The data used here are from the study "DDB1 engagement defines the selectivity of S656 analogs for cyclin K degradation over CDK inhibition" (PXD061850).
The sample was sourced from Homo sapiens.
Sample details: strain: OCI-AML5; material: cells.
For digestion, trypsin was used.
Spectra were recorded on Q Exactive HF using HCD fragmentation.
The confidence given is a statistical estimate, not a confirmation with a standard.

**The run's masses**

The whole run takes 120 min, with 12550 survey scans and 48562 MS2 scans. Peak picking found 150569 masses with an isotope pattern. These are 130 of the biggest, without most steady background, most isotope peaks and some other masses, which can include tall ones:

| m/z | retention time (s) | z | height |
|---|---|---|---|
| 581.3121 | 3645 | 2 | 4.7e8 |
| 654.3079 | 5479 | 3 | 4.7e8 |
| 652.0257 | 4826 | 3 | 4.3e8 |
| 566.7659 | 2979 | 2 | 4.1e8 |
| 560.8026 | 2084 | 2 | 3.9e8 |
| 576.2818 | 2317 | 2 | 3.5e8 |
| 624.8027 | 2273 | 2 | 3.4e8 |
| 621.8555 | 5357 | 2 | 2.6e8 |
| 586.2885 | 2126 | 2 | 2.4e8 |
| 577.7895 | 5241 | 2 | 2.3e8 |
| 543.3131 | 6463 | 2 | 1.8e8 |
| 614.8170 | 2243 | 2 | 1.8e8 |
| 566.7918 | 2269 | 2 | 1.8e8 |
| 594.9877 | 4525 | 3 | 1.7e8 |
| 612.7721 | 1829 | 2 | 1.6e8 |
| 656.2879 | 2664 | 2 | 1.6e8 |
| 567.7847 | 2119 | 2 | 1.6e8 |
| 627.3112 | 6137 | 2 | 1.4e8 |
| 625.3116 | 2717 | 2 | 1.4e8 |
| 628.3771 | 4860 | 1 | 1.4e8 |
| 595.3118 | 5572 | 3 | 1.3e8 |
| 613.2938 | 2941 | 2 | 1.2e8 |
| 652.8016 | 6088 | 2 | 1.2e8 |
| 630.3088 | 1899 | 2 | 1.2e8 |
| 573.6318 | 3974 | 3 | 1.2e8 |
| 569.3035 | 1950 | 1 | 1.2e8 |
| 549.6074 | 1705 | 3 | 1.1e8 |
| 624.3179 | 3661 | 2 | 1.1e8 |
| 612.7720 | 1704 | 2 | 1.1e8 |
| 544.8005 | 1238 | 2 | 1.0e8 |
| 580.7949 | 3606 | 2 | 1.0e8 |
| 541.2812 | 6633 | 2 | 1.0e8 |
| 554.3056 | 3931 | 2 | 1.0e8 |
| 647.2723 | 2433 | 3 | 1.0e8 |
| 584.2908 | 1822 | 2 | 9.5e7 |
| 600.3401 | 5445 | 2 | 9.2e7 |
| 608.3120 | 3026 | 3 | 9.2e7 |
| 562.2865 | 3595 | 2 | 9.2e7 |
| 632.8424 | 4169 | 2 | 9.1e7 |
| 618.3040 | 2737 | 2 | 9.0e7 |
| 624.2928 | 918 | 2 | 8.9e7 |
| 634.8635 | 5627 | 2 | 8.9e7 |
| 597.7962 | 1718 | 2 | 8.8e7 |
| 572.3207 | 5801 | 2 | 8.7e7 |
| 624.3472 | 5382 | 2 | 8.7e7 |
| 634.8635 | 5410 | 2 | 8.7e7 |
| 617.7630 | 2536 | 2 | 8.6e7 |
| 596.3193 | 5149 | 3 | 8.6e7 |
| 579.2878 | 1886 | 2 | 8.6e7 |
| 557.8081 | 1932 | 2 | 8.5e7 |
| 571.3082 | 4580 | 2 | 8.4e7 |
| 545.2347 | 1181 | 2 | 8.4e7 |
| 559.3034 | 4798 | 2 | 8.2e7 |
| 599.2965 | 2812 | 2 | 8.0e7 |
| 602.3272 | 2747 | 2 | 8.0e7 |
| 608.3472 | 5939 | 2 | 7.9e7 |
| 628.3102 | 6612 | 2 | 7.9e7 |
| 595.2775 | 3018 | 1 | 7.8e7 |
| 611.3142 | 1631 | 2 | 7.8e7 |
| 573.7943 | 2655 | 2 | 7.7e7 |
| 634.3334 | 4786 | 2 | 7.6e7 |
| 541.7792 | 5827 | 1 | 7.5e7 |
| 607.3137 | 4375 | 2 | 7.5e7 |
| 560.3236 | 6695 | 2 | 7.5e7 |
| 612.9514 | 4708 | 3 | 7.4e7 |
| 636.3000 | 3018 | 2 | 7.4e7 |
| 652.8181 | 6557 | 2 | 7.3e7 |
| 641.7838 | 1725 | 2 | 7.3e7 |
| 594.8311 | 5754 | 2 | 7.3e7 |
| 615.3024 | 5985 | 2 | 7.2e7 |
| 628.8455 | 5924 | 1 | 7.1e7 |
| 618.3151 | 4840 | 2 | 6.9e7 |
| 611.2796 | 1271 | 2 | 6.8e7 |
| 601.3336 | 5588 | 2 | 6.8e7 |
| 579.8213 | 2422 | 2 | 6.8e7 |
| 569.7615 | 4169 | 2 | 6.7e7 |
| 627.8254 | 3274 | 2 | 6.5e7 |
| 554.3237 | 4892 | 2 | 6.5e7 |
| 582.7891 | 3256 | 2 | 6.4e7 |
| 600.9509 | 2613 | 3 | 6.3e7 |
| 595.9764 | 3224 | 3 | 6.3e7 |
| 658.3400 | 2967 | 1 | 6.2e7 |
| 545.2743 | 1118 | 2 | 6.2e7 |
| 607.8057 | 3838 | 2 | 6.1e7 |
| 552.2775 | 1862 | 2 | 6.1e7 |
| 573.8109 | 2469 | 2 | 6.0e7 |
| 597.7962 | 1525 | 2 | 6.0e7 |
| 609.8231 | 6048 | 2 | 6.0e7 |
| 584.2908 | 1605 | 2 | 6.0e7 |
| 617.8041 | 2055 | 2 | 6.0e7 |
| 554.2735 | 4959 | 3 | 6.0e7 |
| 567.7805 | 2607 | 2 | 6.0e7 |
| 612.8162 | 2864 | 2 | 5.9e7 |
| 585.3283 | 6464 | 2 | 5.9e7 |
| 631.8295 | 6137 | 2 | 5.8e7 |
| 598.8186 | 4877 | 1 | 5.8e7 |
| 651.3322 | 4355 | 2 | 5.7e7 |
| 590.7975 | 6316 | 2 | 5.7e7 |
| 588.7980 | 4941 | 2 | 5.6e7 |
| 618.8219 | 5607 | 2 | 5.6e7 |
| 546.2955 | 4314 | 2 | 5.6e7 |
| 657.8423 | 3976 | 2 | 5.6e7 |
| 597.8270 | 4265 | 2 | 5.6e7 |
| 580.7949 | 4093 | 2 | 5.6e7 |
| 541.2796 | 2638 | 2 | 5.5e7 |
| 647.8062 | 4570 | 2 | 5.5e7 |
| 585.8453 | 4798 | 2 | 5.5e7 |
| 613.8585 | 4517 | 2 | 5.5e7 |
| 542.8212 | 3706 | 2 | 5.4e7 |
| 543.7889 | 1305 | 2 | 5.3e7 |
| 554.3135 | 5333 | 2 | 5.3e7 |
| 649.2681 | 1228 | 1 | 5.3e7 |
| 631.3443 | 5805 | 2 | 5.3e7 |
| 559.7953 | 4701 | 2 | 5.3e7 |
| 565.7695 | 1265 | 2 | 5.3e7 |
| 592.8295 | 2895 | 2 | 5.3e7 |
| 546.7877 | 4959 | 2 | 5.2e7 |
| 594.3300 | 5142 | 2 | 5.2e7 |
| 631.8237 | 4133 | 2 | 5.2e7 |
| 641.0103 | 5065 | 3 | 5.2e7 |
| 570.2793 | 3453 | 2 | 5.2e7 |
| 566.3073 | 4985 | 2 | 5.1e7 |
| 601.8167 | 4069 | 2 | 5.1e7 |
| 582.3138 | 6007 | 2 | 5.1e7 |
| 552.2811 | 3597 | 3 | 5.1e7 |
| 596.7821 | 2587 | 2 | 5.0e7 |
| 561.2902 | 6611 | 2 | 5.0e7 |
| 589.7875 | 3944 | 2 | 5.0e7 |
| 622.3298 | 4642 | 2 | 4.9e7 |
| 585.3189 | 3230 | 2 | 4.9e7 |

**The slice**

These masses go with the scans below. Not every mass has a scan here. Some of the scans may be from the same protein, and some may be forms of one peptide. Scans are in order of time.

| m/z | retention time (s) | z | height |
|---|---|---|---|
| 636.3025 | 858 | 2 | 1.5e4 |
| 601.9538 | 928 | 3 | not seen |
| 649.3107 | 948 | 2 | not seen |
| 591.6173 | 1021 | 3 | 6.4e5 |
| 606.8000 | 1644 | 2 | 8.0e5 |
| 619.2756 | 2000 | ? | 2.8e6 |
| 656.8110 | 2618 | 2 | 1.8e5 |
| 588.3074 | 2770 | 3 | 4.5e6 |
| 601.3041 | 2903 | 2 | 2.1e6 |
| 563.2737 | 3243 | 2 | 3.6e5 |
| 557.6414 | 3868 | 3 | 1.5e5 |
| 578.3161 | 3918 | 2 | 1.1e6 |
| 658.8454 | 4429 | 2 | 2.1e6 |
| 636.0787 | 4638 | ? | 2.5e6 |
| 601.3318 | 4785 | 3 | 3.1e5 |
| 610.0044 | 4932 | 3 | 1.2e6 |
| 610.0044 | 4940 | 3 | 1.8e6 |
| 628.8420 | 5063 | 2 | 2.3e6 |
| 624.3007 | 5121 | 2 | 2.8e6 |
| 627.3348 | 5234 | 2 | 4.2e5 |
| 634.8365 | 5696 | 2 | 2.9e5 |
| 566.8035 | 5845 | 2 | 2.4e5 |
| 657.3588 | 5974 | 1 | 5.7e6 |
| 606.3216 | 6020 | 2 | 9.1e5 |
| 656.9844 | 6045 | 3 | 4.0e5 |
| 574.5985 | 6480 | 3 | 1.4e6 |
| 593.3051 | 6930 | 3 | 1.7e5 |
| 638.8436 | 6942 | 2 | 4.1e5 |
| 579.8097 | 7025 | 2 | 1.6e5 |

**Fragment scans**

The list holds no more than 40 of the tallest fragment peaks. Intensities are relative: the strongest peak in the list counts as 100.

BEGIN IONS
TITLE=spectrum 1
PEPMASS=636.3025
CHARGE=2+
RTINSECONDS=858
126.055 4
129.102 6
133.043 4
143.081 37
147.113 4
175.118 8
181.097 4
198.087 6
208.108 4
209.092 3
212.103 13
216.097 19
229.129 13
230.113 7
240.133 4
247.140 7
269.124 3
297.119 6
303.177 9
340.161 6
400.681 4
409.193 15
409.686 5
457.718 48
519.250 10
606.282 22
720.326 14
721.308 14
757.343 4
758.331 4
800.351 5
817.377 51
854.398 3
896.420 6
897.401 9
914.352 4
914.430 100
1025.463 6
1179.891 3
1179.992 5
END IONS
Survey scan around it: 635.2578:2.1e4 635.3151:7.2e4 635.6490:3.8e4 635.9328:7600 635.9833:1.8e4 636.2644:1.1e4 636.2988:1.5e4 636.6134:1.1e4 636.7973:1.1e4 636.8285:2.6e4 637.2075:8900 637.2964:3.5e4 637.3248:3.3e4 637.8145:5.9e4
Ions assigned: y9 at 914.43, y8 at 817.38, y9^2 at 457.72, b2 at 143.08, y6 at 606.28, int(SQ) at 216.10, y8^2 at 409.19, y7 at 720.33, b3-H2O at 212.10, y5 at 519.25, y3 at 303.18, y9-NH3 at 897.40, y1 at 175.12, b3 at 230.11, y9-H2O at 896.42, b4-H2O at 340.16, int(SQ-H2O) at 198.09, y10-NH3 at 1025.46, y8-NH3 at 800.35, y8-NH3^2 at 400.68
Candidate: AASQPPNSSEAGR
Conf.: confident
Could also be: none found

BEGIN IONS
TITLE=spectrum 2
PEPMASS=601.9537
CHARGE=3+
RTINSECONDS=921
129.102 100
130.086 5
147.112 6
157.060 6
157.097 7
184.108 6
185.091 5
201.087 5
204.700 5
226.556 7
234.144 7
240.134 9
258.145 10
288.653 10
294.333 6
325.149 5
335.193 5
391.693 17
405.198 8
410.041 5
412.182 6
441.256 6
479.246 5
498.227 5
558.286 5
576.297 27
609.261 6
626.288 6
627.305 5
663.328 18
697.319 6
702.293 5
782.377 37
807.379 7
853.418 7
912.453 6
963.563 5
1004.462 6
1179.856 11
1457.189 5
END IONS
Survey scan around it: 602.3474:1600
Ions assigned: a1 at 129.10, b6 at 782.38, y6 at 576.30, y7 at 663.33, b6^2 at 391.69, y6^2 at 288.65, y9 at 807.38, b7 at 853.42, y2 at 234.14, b1 at 157.10, y1 at 147.11, b3 at 441.26, y12-H2O at 1004.46, y6-H2O at 558.29, y3 at 335.19, int(SP) at 185.09, y1-NH3 at 130.09, y5 at 479.25, int(RPED) at 498.23
Candidate: [+57.0215]-VQRPEDASGGSSPSGTSK
Conf.: probable
Could also be: none found

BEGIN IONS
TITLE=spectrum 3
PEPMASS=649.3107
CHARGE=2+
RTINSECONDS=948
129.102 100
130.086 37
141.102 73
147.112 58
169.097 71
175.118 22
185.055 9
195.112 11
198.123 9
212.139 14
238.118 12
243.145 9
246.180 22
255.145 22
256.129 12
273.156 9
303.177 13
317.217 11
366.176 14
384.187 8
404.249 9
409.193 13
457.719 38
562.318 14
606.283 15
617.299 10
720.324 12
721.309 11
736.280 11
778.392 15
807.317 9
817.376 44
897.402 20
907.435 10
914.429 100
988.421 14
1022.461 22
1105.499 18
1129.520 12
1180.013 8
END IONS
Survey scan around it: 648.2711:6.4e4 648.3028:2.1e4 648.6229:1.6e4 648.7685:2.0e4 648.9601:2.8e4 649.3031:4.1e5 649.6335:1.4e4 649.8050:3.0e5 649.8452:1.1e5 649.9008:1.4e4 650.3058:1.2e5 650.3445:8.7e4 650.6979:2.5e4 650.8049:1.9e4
Against scan 1, the neutral mass is about 26.02 Da heavier. Recurring here: that scan's y1, y3, y6, y7, y8, y8^2, y9 and y9^2. Shifted by that mass: that scan's b2 to 169.10, b3 to 256.13.
Ions assigned: y9 at 914.43, a2 at 141.10, b2 at 169.10, y8 at 817.38, y9^2 at 457.72, y1 at 175.12, y9-NH3 at 897.40, y6 at 606.28, b4-H2O at 366.18, y3 at 303.18, y8^2 at 409.19, b3-H2O at 238.12, b3 at 256.13, y11 at 1129.52, y7 at 720.32, int(PP) at 195.11, b4 at 384.19
Candidate: [+26.0157]-AASQPPNSSEAGR
Conf.: probable
Could also be: none found

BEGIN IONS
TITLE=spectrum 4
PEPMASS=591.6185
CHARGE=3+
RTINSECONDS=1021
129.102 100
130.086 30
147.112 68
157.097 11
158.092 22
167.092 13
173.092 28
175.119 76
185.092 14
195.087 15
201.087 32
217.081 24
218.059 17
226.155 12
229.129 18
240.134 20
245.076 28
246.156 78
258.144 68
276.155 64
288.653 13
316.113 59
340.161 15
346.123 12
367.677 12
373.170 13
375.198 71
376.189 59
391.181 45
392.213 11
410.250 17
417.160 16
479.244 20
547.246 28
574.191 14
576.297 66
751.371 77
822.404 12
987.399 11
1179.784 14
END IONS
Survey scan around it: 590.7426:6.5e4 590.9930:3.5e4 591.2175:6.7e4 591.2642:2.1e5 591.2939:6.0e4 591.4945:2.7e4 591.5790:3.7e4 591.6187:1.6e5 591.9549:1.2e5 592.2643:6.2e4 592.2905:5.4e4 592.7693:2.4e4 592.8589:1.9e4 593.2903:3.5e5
Ions assigned: y1-H2O at 129.10, b6 at 751.37, y1 at 147.11, y6 at 576.30, b6^2 at 376.19, int(EDA) at 316.11, y1-NH3 at 130.09, b11-NH3^2 at 547.25, y5 at 479.24, b3 at 410.25, y6^2 at 288.65, b6-NH3^2 at 367.68, b7 at 822.40, a2 at 226.16, y4 at 392.21
Candidate: [+26.0157]-VQRPEDASGGSSPSGTSK
Conf.: possible
Could also be: none found

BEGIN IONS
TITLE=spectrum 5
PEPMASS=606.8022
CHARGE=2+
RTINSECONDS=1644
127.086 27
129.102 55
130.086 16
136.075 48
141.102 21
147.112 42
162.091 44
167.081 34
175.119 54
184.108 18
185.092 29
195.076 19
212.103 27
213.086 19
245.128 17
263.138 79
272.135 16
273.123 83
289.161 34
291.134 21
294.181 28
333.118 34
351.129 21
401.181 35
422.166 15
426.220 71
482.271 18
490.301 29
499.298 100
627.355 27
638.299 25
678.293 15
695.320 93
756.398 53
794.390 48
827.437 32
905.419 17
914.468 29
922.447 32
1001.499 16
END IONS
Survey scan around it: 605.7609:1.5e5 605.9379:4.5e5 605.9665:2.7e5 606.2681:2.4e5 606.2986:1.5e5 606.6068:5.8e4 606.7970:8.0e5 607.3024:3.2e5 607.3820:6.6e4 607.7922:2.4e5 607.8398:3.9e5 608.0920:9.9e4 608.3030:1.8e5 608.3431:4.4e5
Ions assigned: y5 at 499.30, y1 at 175.12, y7 at 756.40, y3 at 289.16, y8 at 827.44, y9 at 914.47, y6 at 627.36, a1 at 127.09, b2 at 212.10, b2-NH3 at 195.08, y5-NH3 at 482.27, a2 at 184.11, y10 at 1001.50, y3-NH3 at 272.14
Candidate: [+26.0157]-QGSSAEQPLGGR
Conf.: likely
Could also be: none found

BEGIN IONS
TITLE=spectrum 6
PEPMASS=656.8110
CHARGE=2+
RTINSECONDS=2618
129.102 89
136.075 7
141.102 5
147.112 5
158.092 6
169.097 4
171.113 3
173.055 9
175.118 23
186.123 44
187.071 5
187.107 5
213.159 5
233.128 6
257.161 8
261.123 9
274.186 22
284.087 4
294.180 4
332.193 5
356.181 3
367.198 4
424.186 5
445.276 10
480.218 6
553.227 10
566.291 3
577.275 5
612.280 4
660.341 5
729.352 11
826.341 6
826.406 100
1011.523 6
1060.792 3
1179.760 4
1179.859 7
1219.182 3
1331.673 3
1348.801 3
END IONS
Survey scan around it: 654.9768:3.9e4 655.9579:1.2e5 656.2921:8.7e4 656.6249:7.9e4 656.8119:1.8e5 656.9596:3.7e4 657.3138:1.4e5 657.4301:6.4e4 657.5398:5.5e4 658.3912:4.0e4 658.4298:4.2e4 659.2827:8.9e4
Ions assigned: y6 at 826.41, int(GK) at 186.12, y1 at 175.12, y2 at 274.19, y5 at 729.35, int(PYYE) at 553.23, int(PY) at 261.12, b2 at 173.06, y2-NH3 at 257.16, imm Y at 136.08, y8 at 1011.52, y1-NH3 at 158.09, int(PY-CO) at 233.13, int(PYY) at 424.19, int(GE) at 187.07, b3-H2O at 284.09, y4 at 566.29
Candidate: DGEGKPYYEVR
Conf.: confident
Could also be: none found

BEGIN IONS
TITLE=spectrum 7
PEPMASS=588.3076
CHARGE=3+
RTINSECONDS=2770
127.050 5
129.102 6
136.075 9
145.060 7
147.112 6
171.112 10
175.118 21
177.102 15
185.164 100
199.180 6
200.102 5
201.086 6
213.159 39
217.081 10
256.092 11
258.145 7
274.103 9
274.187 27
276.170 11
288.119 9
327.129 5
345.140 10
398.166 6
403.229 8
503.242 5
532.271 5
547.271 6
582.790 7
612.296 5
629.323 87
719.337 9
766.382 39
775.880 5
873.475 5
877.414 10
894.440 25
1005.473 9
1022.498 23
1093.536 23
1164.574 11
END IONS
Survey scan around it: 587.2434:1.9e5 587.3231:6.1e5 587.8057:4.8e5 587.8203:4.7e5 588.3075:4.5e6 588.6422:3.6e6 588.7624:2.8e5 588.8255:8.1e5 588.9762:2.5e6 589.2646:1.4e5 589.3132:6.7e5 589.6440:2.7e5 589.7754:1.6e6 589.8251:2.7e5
Ions assigned: a2 at 185.16, y5 at 629.32, y6 at 766.38, b2 at 213.16, y2 at 274.19, y7 at 894.44, y8 at 1022.50, y9 at 1093.54, y1 at 175.12, y10 at 1164.57, int(GSE-H2O) at 256.09, int(LG) at 171.11, int(SE) at 217.08, y7-NH3 at 877.41, int(GSEA) at 345.14, y8-NH3 at 1005.47, int(GSE) at 274.10, int(SEA) at 288.12, y13^2 at 719.34, y3 at 403.23, int(GS) at 145.06, int(LGS) at 258.15, y10^2 at 582.79, y9^2 at 547.27, int(EA) at 201.09, y5-NH3 at 612.30, int(AQ) at 200.10, y8-NH3^2 at 503.24, int(GS-H2O) at 127.05, y14^2 at 775.88, y4 at 532.27
Candidate: VILGSEAAQQHPEEVR
Conf.: confident
Could also be: none found

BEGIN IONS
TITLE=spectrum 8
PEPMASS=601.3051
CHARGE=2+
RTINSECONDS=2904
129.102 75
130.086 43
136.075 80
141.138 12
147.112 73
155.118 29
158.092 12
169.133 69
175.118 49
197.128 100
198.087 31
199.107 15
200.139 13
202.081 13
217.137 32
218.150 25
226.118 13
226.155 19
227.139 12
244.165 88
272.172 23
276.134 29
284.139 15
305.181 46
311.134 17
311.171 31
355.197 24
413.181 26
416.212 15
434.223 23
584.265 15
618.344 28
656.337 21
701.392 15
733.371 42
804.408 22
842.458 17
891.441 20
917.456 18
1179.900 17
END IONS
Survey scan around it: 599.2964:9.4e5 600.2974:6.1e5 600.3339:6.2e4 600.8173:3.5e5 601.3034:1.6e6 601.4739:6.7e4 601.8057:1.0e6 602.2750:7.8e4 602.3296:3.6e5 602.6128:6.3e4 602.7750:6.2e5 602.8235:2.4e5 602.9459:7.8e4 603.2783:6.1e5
Ions assigned: b2 at 197.13, y1-H2O at 129.10, y1 at 147.11, a2 at 169.13, y3 at 305.18, y1-NH3 at 130.09, y7 at 733.37, b3 at 311.17, y6 at 618.34, y2 at 218.15, y4 at 434.22, y8 at 804.41, y9 at 891.44, b6 at 584.27, y4-H2O at 416.21, int(NS) at 202.08, y2-H2O at 200.14
Candidate: [+26.0157]-LGNSADALESAK
Conf.: probable
Could also be: none found

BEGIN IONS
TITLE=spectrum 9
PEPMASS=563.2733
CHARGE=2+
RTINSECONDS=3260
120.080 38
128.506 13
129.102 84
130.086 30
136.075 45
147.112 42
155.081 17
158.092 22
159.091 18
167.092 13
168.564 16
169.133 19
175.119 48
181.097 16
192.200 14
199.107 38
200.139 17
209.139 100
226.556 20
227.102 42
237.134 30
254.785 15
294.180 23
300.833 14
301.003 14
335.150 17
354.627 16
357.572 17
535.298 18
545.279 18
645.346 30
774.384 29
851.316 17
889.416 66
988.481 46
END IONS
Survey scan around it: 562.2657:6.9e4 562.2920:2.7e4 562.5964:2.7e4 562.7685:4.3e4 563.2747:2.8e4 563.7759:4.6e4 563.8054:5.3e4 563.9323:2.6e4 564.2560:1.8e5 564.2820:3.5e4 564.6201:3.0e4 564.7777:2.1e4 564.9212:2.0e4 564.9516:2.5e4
Ions assigned: a2 at 209.14, y7 at 889.42, y1 at 175.12, y8 at 988.48, b2 at 237.13, y5 at 645.35, y6 at 774.38, y1-NH3 at 158.09, imm W at 159.09
Candidate: HVDEWNIGR
Conf.: probable
Could also be: none found

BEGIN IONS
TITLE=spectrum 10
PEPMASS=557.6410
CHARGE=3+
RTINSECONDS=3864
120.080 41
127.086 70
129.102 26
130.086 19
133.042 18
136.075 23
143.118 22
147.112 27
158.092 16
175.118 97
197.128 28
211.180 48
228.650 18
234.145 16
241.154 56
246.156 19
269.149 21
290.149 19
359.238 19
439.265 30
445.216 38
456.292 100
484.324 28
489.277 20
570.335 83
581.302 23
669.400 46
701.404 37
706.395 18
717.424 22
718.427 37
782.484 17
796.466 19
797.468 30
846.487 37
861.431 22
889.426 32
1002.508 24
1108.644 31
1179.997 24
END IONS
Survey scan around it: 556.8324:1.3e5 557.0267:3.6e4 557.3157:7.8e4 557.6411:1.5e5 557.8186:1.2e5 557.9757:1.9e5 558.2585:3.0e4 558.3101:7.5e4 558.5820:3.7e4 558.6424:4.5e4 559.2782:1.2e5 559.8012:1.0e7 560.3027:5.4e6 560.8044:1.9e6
Ions assigned: y4 at 456.29, y1 at 175.12, y5 at 570.34, y6 at 669.40, b8^2 at 445.22, y13^2 at 701.40, b8 at 889.43, y11 at 1108.64, y4-NH3 at 439.27, b9 at 1002.51, a8 at 861.43, y3 at 359.24, y2 at 246.16, y4^2 at 228.65, y7 at 782.48, y1-NH3 at 158.09
Candidate: [+26.0157]-NEHRPASALVNPLAR
Conf.: probable
Could also be: none found

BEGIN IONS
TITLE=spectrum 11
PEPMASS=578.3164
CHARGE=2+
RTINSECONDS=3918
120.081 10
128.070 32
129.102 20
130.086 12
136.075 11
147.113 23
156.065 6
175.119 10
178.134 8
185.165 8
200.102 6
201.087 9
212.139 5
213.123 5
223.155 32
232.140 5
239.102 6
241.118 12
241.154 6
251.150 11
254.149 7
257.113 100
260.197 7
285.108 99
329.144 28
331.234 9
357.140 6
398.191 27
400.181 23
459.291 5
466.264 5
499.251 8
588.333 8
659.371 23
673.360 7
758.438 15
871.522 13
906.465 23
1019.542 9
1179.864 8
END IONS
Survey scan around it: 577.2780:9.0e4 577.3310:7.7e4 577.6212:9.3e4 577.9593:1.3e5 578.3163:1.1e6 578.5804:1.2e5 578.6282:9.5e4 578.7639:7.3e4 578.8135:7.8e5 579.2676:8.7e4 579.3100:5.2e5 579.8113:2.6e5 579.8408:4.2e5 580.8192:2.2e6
Ions assigned: a2 at 257.11, b2 at 285.11, a1 at 128.07, int(AEQ) at 329.14, b3 at 398.19, int(AEQA) at 400.18, y1 at 147.11, y6 at 659.37, y1-H2O at 129.10, y7 at 758.44, y8 at 871.52, y1-NH3 at 130.09, y3 at 331.23, int(AE) at 201.09, y5 at 588.33, y2 at 260.20, int(QA) at 200.10, b1 at 156.07, y4 at 459.29
Candidate: [+26.0157]-EELVAEQAIK
Conf.: probable
Could also be: [+26.0157]-EELVAEQALK [unlikely]
These differ only by I and L, which have the same mass.

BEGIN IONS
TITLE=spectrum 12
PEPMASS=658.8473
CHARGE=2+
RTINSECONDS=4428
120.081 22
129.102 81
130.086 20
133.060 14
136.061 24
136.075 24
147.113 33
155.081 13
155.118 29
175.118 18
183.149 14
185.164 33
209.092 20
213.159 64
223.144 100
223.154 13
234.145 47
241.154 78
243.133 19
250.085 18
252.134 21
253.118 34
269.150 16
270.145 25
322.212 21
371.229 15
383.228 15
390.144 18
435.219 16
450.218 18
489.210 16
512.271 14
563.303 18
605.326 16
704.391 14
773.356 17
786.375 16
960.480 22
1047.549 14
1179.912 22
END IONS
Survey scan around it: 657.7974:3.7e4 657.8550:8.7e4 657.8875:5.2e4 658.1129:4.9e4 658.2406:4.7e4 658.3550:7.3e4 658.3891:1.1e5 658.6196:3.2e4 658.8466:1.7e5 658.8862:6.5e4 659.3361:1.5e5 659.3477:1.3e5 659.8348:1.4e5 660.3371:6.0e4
Ions assigned: y1-H2O at 129.10, y2 at 234.15, b2-NH3 at 253.12, y1 at 147.11, b2 at 270.15, b2-H2O at 252.13, y1-NH3 at 130.09, y5 at 563.30, y4 at 450.22, b3 at 383.23, int(KLE) at 371.23, b4 at 512.27, y9 at 1047.55
Candidate: [+26.0157]-DKLELEITDSK
Conf.: probable
Could also be: none found

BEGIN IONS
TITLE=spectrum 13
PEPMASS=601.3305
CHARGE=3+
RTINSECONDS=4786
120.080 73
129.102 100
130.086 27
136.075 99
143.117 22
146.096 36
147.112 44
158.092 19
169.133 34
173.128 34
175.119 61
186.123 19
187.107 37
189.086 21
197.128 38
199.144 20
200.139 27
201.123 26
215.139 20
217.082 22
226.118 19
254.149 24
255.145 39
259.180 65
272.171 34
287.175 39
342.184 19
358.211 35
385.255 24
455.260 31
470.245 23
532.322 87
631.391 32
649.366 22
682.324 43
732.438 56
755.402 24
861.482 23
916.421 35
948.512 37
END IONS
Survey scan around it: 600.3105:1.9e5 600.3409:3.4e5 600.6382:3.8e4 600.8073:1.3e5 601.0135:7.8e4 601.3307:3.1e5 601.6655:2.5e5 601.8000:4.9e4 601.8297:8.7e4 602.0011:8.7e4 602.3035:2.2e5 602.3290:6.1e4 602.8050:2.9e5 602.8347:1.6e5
Ions assigned: y4 at 532.32, imm F at 120.08, y1 at 175.12, y6 at 732.44, y2-NH3 at 255.15, y8 at 948.51, y6-NH3^2 at 358.21, y2 at 272.17, y5 at 631.39, y3 at 385.26, b8 at 755.40, y7 at 861.48, y1-NH3 at 158.09
Candidate: NGKPVTTGVSETVFLPR
Conf.: confident
Could also be: none found

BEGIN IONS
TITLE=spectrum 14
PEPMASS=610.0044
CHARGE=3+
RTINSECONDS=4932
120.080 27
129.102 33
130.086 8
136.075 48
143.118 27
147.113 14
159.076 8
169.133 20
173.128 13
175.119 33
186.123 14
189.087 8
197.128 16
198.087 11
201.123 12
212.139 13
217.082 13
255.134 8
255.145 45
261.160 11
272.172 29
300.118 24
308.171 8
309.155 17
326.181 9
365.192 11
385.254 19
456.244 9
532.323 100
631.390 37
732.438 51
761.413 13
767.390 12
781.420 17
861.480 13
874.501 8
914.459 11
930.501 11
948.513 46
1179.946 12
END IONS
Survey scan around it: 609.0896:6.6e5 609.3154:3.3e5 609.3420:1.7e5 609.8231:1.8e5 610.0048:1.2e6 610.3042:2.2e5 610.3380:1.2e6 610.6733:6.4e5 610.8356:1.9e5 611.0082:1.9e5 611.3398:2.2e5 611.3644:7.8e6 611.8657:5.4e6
Compared with scan 13, the neutral mass is about 26.02 Da heavier. The peaks in common include that scan's y1, y2, y3, y4, y5, y6, y7 and y8. Moved by the same mass: scan 13's b8 to 781.42.
Ions assigned: y4 at 532.32, y6 at 732.44, y8 at 948.51, y2-NH3 at 255.15, y5 at 631.39, y1 at 175.12, y2 at 272.17, imm F at 120.08, int(PV-CO) at 169.13, y3 at 385.25, b8 at 781.42, b3-NH3 at 309.16, int(PV) at 197.13, int(GK) at 186.12, int(SE) at 217.08, y7 at 861.48, int(VT-CO) at 173.13, int(VT) at 201.12, b2 at 198.09, int(FL) at 261.16, y8-H2O at 930.50, int(PVTTG) at 456.24, b3 at 326.18, b3-H2O at 308.17, int(SE-CO) at 189.09, int(TG) at 159.08
Candidate: [+26.0157]-NGKPVTTGVSETVFLPR
Conf.: probable
Could also be: none found

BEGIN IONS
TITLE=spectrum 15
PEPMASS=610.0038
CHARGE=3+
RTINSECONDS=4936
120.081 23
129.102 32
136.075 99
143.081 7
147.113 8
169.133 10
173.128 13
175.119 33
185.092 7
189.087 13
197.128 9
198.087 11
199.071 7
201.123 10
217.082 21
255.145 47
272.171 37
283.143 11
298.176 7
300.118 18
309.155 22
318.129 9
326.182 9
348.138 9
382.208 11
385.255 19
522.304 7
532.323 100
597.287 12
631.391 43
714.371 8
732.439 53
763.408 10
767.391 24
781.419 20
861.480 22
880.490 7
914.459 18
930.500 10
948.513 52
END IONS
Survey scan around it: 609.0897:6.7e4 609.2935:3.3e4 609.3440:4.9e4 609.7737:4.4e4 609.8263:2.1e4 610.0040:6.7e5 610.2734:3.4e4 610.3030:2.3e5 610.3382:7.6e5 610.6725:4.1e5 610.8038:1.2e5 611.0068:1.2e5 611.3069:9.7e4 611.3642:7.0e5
Same precursor as scan 14 and at about the same time. The peaks in common include scan 14's y1, y2, y3, y4, y5, y6, y7 and y8.
Ions assigned: y4 at 532.32, y6 at 732.44, y8 at 948.51, y2-NH3 at 255.15, y5 at 631.39, y2 at 272.17, y1 at 175.12, imm F at 120.08, b3-NH3 at 309.16, y7 at 861.48, int(SE) at 217.08, b8 at 781.42, y3 at 385.26, int(SET-H2O) at 300.12, int(SE-CO) at 189.09, int(VT-CO) at 173.13, b2 at 198.09, b8-H2O^2 at 382.21, int(PV-CO) at 169.13, y8-H2O at 930.50, b8-H2O at 763.41, int(VT) at 201.12, b3 at 326.18, int(PV) at 197.13, int(SET) at 318.13, b5 at 522.30, int(PVT) at 298.18, b9 at 880.49, int(SE-H2O) at 199.07
Candidate: [+26.0157]-NGKPVTTGVSETVFLPR
Conf.: probable
Could also be: none found

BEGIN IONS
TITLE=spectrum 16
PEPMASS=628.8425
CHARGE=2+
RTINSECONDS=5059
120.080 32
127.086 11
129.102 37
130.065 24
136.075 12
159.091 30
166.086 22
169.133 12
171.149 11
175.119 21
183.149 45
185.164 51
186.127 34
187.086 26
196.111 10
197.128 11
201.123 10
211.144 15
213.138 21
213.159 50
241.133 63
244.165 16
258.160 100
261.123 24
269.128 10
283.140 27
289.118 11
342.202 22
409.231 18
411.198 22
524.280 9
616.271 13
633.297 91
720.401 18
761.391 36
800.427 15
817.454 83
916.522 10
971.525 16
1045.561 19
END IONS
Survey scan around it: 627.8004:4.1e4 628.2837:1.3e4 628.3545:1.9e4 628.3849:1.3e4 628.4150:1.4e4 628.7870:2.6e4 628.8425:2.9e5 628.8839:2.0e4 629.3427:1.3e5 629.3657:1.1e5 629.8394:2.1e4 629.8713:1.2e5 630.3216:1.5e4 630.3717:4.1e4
Ions assigned: a2 at 258.16, y6 at 633.30, y7 at 761.39, imm F at 120.08, imm W at 159.09, int(PGQ) at 283.14, int(PGQQ) at 411.20, y1 at 166.09, y9 at 971.53, y6-NH3 at 616.27
Candidate: WVPIKPGQQGF
Conf.: likely
Could also be: none found

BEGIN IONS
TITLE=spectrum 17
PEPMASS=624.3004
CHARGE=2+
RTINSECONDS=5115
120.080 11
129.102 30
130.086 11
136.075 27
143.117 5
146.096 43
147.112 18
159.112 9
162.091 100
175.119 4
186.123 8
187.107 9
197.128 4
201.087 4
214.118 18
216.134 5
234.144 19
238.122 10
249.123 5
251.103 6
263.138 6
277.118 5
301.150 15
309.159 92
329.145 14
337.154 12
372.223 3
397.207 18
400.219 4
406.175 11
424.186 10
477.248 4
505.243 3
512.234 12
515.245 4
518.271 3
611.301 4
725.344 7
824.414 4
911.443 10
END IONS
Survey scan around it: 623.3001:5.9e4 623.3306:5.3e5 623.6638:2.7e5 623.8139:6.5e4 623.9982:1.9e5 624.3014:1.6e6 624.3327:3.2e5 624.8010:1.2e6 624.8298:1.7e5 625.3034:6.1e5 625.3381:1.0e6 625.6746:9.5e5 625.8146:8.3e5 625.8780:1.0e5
Ions assigned: a2 at 309.16, a1 at 146.10, y1-H2O at 129.10, imm Y at 136.08, y2 at 234.14, int(VN) at 214.12, y1 at 147.11, y3 at 397.21, int(SVN) at 301.15, int(NVD) at 329.15, b2 at 337.15, y4 at 512.23, y1-NH3 at 130.09, b3-H2O at 406.18, imm F at 120.08, b3 at 424.19, y8 at 911.44, int(SV-CO) at 159.11, int(SV) at 187.11, int(VN-CO) at 186.12, y6 at 725.34, int(YS) at 251.10, y2-H2O at 216.13, int(SVNV) at 400.22, y5 at 611.30, y7 at 824.41, b4-H2O at 505.24
Candidate: [+26.0157]-FYSVNVDYSK
Conf.: probable
Could also be: none found

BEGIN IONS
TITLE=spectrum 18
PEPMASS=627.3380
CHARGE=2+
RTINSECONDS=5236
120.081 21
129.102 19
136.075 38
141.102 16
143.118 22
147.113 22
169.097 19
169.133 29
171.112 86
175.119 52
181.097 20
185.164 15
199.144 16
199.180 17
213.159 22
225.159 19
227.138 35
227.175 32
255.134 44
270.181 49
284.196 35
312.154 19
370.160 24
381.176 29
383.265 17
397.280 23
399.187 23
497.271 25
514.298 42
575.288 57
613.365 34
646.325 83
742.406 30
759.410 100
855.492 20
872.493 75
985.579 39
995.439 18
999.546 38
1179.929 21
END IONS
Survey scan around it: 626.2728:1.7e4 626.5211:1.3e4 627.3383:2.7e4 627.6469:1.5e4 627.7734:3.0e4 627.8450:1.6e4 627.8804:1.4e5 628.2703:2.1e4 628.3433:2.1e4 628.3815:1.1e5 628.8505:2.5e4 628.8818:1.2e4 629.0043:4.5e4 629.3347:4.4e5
Ions assigned: y1 at 175.12, b2 at 255.13, y4 at 514.30, y9 at 999.55, a2 at 227.14, y5 at 613.37, y6 at 742.41, b4-H2O at 381.18, y4-NH3 at 497.27, b4 at 399.19, y7 at 855.49, b3 at 312.15
Candidate: [+26.0157]-IDGSLEVPLER
Conf.: probable
Could also be: none found

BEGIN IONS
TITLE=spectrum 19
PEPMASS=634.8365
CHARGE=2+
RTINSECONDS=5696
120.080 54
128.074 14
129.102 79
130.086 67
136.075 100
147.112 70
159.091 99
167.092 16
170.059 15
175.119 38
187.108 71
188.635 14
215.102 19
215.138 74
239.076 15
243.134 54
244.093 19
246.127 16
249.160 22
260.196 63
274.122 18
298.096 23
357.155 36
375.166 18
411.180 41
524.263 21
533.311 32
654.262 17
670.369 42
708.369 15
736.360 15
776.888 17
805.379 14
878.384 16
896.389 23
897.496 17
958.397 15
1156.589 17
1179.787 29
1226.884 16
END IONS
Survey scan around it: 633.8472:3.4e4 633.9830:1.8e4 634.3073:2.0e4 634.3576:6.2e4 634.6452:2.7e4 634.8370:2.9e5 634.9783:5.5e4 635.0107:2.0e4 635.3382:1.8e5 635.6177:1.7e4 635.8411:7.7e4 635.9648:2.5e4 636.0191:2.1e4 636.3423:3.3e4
Ions assigned: y1-H2O at 129.10, a2 at 215.14, y1 at 147.11, y1-NH3 at 130.09, y2 at 260.20, b2 at 243.13, y5 at 670.37, int(LHC[+57.0215]) at 411.18, y4 at 533.31, b7 at 896.39, int(LHC[+57.0215]I) at 524.26, y7 at 897.50, b7-H2O at 878.38, a6 at 708.37, b6 at 736.36
Candidate: IEENLHC[+57.0215]IIK
Conf.: confident
Could also be: none found

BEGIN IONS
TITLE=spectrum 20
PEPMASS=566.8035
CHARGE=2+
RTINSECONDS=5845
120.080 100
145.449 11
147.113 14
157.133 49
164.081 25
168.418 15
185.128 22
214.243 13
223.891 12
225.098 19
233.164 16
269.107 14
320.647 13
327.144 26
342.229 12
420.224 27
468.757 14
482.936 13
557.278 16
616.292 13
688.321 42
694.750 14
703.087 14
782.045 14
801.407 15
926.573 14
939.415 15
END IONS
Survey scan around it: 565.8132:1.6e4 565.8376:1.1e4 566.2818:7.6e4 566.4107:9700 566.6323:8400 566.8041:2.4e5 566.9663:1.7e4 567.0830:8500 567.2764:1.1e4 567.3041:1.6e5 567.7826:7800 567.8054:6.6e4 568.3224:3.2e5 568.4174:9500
Ions assigned: imm F at 120.08, a2 at 157.13, y5 at 688.32, y3 at 420.22, b2 at 185.13, int(HS) at 225.10, y4 at 557.28, y6 at 801.41, int(MH) at 269.11, y1 at 147.11
Candidate: LAFLMHSWK
Conf.: confident
Could also be: none found

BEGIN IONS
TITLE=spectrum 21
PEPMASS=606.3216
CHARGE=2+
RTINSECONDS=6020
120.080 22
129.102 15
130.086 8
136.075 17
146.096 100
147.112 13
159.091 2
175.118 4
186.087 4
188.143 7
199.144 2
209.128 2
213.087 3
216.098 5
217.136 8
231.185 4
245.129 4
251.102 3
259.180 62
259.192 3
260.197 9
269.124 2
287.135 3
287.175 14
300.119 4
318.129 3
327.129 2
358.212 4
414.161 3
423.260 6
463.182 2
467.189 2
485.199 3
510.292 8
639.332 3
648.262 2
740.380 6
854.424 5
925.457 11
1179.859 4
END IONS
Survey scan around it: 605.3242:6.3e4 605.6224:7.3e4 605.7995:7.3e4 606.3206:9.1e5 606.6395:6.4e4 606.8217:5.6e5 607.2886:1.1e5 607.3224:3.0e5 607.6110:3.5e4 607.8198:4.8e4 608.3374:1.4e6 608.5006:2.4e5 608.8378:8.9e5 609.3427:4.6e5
Ions assigned: a2 at 259.18, imm F at 120.08, imm Y at 136.08, y1-H2O at 129.10, b2 at 287.18, y1 at 147.11, y8 at 925.46, y2 at 260.20, y4 at 510.29, y1-NH3 at 130.09, y3 at 423.26, y6 at 740.38, y7 at 854.42, int(NT) at 216.10, int(TES-H2O) at 300.12, b3 at 358.21, int(AN) at 186.09, int(SY) at 251.10, int(ANT) at 287.14, int(TES) at 318.13, y5 at 639.33, int(ANT-H2O) at 269.12
Candidate: [+26.0157]-IFANTESYLK
Conf.: probable
Could also be: none found

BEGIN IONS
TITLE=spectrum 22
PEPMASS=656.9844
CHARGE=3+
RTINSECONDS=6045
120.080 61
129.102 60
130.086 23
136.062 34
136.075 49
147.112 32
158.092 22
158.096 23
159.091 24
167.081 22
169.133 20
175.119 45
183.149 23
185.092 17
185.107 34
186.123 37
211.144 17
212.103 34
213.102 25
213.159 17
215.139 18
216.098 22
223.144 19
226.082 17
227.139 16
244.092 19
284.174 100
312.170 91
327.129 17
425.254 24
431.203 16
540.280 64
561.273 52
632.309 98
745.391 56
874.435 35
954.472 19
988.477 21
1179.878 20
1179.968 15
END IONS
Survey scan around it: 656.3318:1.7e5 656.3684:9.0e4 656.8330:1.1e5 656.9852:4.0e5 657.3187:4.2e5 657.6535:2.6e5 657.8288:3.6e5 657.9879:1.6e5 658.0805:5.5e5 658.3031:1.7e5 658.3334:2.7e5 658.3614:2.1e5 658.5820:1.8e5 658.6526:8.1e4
Ions assigned: a2 at 284.17, y6 at 632.31, b2 at 312.17, b4 at 540.28, y7 at 745.39, y5 at 561.27, y1 at 175.12, y8 at 874.44, int(PN) at 212.10, imm W at 159.09, b3 at 425.25, int(TN) at 216.10, y1-NH3 at 158.09, y9 at 988.48, int(NE) at 244.09, int(DPN) at 327.13, int(NE-H2O) at 226.08
Candidate: [+26.0157]-VWLDPNETNEIANANSR
Conf.: probable
Could also be: none found

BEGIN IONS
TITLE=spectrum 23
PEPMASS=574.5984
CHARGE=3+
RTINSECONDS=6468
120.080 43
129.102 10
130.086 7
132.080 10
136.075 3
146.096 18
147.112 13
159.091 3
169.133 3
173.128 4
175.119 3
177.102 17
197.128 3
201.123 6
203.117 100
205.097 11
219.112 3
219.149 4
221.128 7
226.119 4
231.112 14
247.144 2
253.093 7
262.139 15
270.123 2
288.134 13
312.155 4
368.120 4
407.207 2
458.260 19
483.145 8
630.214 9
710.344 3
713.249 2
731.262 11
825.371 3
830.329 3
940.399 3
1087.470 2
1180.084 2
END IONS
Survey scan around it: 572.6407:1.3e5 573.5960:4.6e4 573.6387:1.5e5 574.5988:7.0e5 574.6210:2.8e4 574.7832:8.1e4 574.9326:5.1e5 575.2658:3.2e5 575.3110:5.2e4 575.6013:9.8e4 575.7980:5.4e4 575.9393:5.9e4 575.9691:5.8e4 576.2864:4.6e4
Ions assigned: nothing assigned
Candidate: no peptide assigned

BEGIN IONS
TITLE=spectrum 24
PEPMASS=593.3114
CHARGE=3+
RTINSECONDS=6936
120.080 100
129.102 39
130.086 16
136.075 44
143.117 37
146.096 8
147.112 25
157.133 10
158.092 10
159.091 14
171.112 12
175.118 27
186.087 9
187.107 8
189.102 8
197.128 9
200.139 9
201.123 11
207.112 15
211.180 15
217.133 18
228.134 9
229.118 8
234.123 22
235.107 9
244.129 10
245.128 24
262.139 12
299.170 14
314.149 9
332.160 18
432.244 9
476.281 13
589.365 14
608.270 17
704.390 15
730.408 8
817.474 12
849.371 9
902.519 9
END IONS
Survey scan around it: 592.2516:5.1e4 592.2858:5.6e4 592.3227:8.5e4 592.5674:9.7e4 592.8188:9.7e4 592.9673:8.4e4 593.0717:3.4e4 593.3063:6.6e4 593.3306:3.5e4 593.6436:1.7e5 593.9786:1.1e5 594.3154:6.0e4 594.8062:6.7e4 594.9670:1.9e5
Ions assigned: imm F at 120.08, y1-H2O at 129.10, y1 at 147.11, b2 at 245.13, a2 at 217.13, b3 at 332.16, b5 at 608.27, y1-NH3 at 130.09, int(LAN) at 299.17, y2 at 262.14, y2-H2O at 244.13, y4 at 432.24, b3-H2O at 314.15, y7 at 730.41, a1 at 146.10
Candidate: [+26.0157]-FASFEAQGALANIAVDK
Conf.: possible
Could also be: none found

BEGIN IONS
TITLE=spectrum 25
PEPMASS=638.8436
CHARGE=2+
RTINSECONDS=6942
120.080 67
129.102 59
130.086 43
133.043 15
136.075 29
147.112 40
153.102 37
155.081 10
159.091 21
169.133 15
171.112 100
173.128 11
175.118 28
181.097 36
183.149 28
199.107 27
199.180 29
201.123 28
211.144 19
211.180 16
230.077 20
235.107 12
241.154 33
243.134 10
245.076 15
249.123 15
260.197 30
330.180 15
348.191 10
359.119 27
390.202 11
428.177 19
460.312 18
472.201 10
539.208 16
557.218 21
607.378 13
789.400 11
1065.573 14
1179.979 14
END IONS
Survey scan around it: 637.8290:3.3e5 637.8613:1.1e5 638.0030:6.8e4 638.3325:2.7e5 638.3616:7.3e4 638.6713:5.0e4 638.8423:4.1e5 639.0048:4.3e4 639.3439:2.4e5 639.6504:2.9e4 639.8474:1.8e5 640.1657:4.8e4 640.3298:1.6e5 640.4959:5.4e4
Ions assigned: a2 at 171.11, imm F at 120.08, y1-H2O at 129.10, y1-NH3 at 130.09, y1 at 147.11, b2-H2O at 181.10, y2 at 260.20, int(SI) at 201.12, b2 at 199.11, int(NDE) at 359.12, b5 at 557.22, int(ND) at 230.08, b4 at 428.18, y4 at 460.31, b5-H2O at 539.21, int(IFS-H2O) at 330.18, int(DE) at 245.08, y5 at 607.38, int(FS) at 235.11, int(SI-CO) at 173.13, int(EIF) at 390.20, int(IFS) at 348.19, int(EI) at 243.13, int(NDEI) at 472.20
Candidate: [+26.0157]-ATNDEIFSILK
Conf.: probable
Could also be: none found

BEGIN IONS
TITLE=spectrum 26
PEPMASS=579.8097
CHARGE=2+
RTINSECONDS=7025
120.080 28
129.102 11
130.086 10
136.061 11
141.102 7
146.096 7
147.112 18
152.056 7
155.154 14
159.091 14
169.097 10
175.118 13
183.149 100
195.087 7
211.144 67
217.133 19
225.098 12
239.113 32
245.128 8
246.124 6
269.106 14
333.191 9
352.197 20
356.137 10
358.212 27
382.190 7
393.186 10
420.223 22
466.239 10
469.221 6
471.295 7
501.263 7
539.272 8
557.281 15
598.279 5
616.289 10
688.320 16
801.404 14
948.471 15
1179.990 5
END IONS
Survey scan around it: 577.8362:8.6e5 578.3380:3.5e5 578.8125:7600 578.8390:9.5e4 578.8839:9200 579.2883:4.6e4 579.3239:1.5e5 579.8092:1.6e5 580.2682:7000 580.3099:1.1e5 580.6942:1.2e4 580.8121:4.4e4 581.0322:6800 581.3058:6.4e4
Relative to scan 20, this peptide measures about 26.01 Da heavier. Recurring here: that scan's y1, y3, y4, y5 and y6. Shifted by that mass: that scan's b2 to 211.14.
Ions assigned: a2 at 183.15, b2 at 211.14, imm F at 120.08, b3 at 358.21, y3 at 420.22, y1 at 147.11, y5 at 688.32, y4 at 557.28, y7 at 948.47, int(MH) at 269.11, imm W at 159.09, y6 at 801.40, int(HS) at 225.10, y1-H2O at 129.10, y1-NH3 at 130.09, int(MHS) at 356.14, y2 at 333.19, y4-H2O at 539.27, int(LMH) at 382.19, b4 at 471.30, int(LMHS) at 469.22
Candidate: [+26.0157]-LAFLMHSWK
Conf.: probable
Could also be: none found

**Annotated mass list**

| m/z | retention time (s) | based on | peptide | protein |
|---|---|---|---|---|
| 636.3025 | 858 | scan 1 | AASQPPNSSEAGR | EVL |
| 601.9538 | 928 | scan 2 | [+57.0215]-VQRPEDASGGSSPSGTSK | EVL |
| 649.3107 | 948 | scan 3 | [+26.0157]-AASQPPNSSEAGR | EVL |
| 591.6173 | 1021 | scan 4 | [+26.0157]-VQRPEDASGGSSPSGTSK (only a guess) | EVL, if the peptide is right |
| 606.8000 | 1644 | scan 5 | [+26.0157]-QGSSAEQPLGGR (uncertain) | TNS3, if the peptide is right |
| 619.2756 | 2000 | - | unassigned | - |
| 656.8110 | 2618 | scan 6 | DGEGKPYYEVR | DPP3 |
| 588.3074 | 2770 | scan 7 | VILGSEAAQQHPEEVR | DPP3 |
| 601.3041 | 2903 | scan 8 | [+26.0157]-LGNSADALESAK | PEX11B |
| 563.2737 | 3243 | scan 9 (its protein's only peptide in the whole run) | HVDEWNIGR | KDM4A (rests on one peptide) |
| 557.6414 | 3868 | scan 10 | [+26.0157]-NEHRPASALVNPLAR | SEC16A |
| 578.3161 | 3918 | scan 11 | [+26.0157]-EELVAEQAIK | BZW2 (or a close relative) |
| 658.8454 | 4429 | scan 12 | [+26.0157]-DKLELEITDSK | USO1 |
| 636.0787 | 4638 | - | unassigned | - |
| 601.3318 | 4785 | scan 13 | NGKPVTTGVSETVFLPR | HLA-DRA |
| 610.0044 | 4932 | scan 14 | [+26.0157]-NGKPVTTGVSETVFLPR | HLA-DRA |
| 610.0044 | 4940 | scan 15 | [+26.0157]-NGKPVTTGVSETVFLPR | HLA-DRA |
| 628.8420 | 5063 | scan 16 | WVPIKPGQQGF (uncertain) | EVL, if the peptide is right |
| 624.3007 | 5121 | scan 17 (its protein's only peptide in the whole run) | [+26.0157]-FYSVNVDYSK | NDUFA4 (rests on one peptide) |
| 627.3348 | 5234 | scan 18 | [+26.0157]-IDGSLEVPLER | INTS13 |
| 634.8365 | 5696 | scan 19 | IEENLHC[+57.0215]IIK | NCBP1 |
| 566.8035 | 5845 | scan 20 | LAFLMHSWK | CARS1 |
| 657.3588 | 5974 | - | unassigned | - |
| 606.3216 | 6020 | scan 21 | [+26.0157]-IFANTESYLK | NCBP1 |
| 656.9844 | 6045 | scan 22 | [+26.0157]-VWLDPNETNEIANANSR | RPL19 |
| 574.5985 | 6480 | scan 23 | unassigned | - |
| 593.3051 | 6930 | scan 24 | [+26.0157]-FASFEAQGALANIAVDK (only a guess) | HLA-DRA, if the peptide is right |
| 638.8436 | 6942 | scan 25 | [+26.0157]-ATNDEIFSILK | NCBP1 |
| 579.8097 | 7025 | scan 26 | [+26.0157]-LAFLMHSWK | CARS1 |

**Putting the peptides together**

- Scans 1, 2 and 3: 2 peptides of Ena/VASP-like protein (EVL, Q9UI08). These scans cover residues 235-252 and 311-323 of its 416 residues. Scans 4 and 16 may belong here too.
- Scans 6 and 7: 2 peptides of Dipeptidyl peptidase 3 (DPP3, Q9NY33). These scans cover residues 126-141 and 205-215 of its 737 residues.
- Scans 19, 21 and 25: 3 peptides of Nuclear cap-binding protein subunit 1 (NCBP1, Q09161). These scans cover residues 195-204, 314-323 and 512-522 of its 790 residues.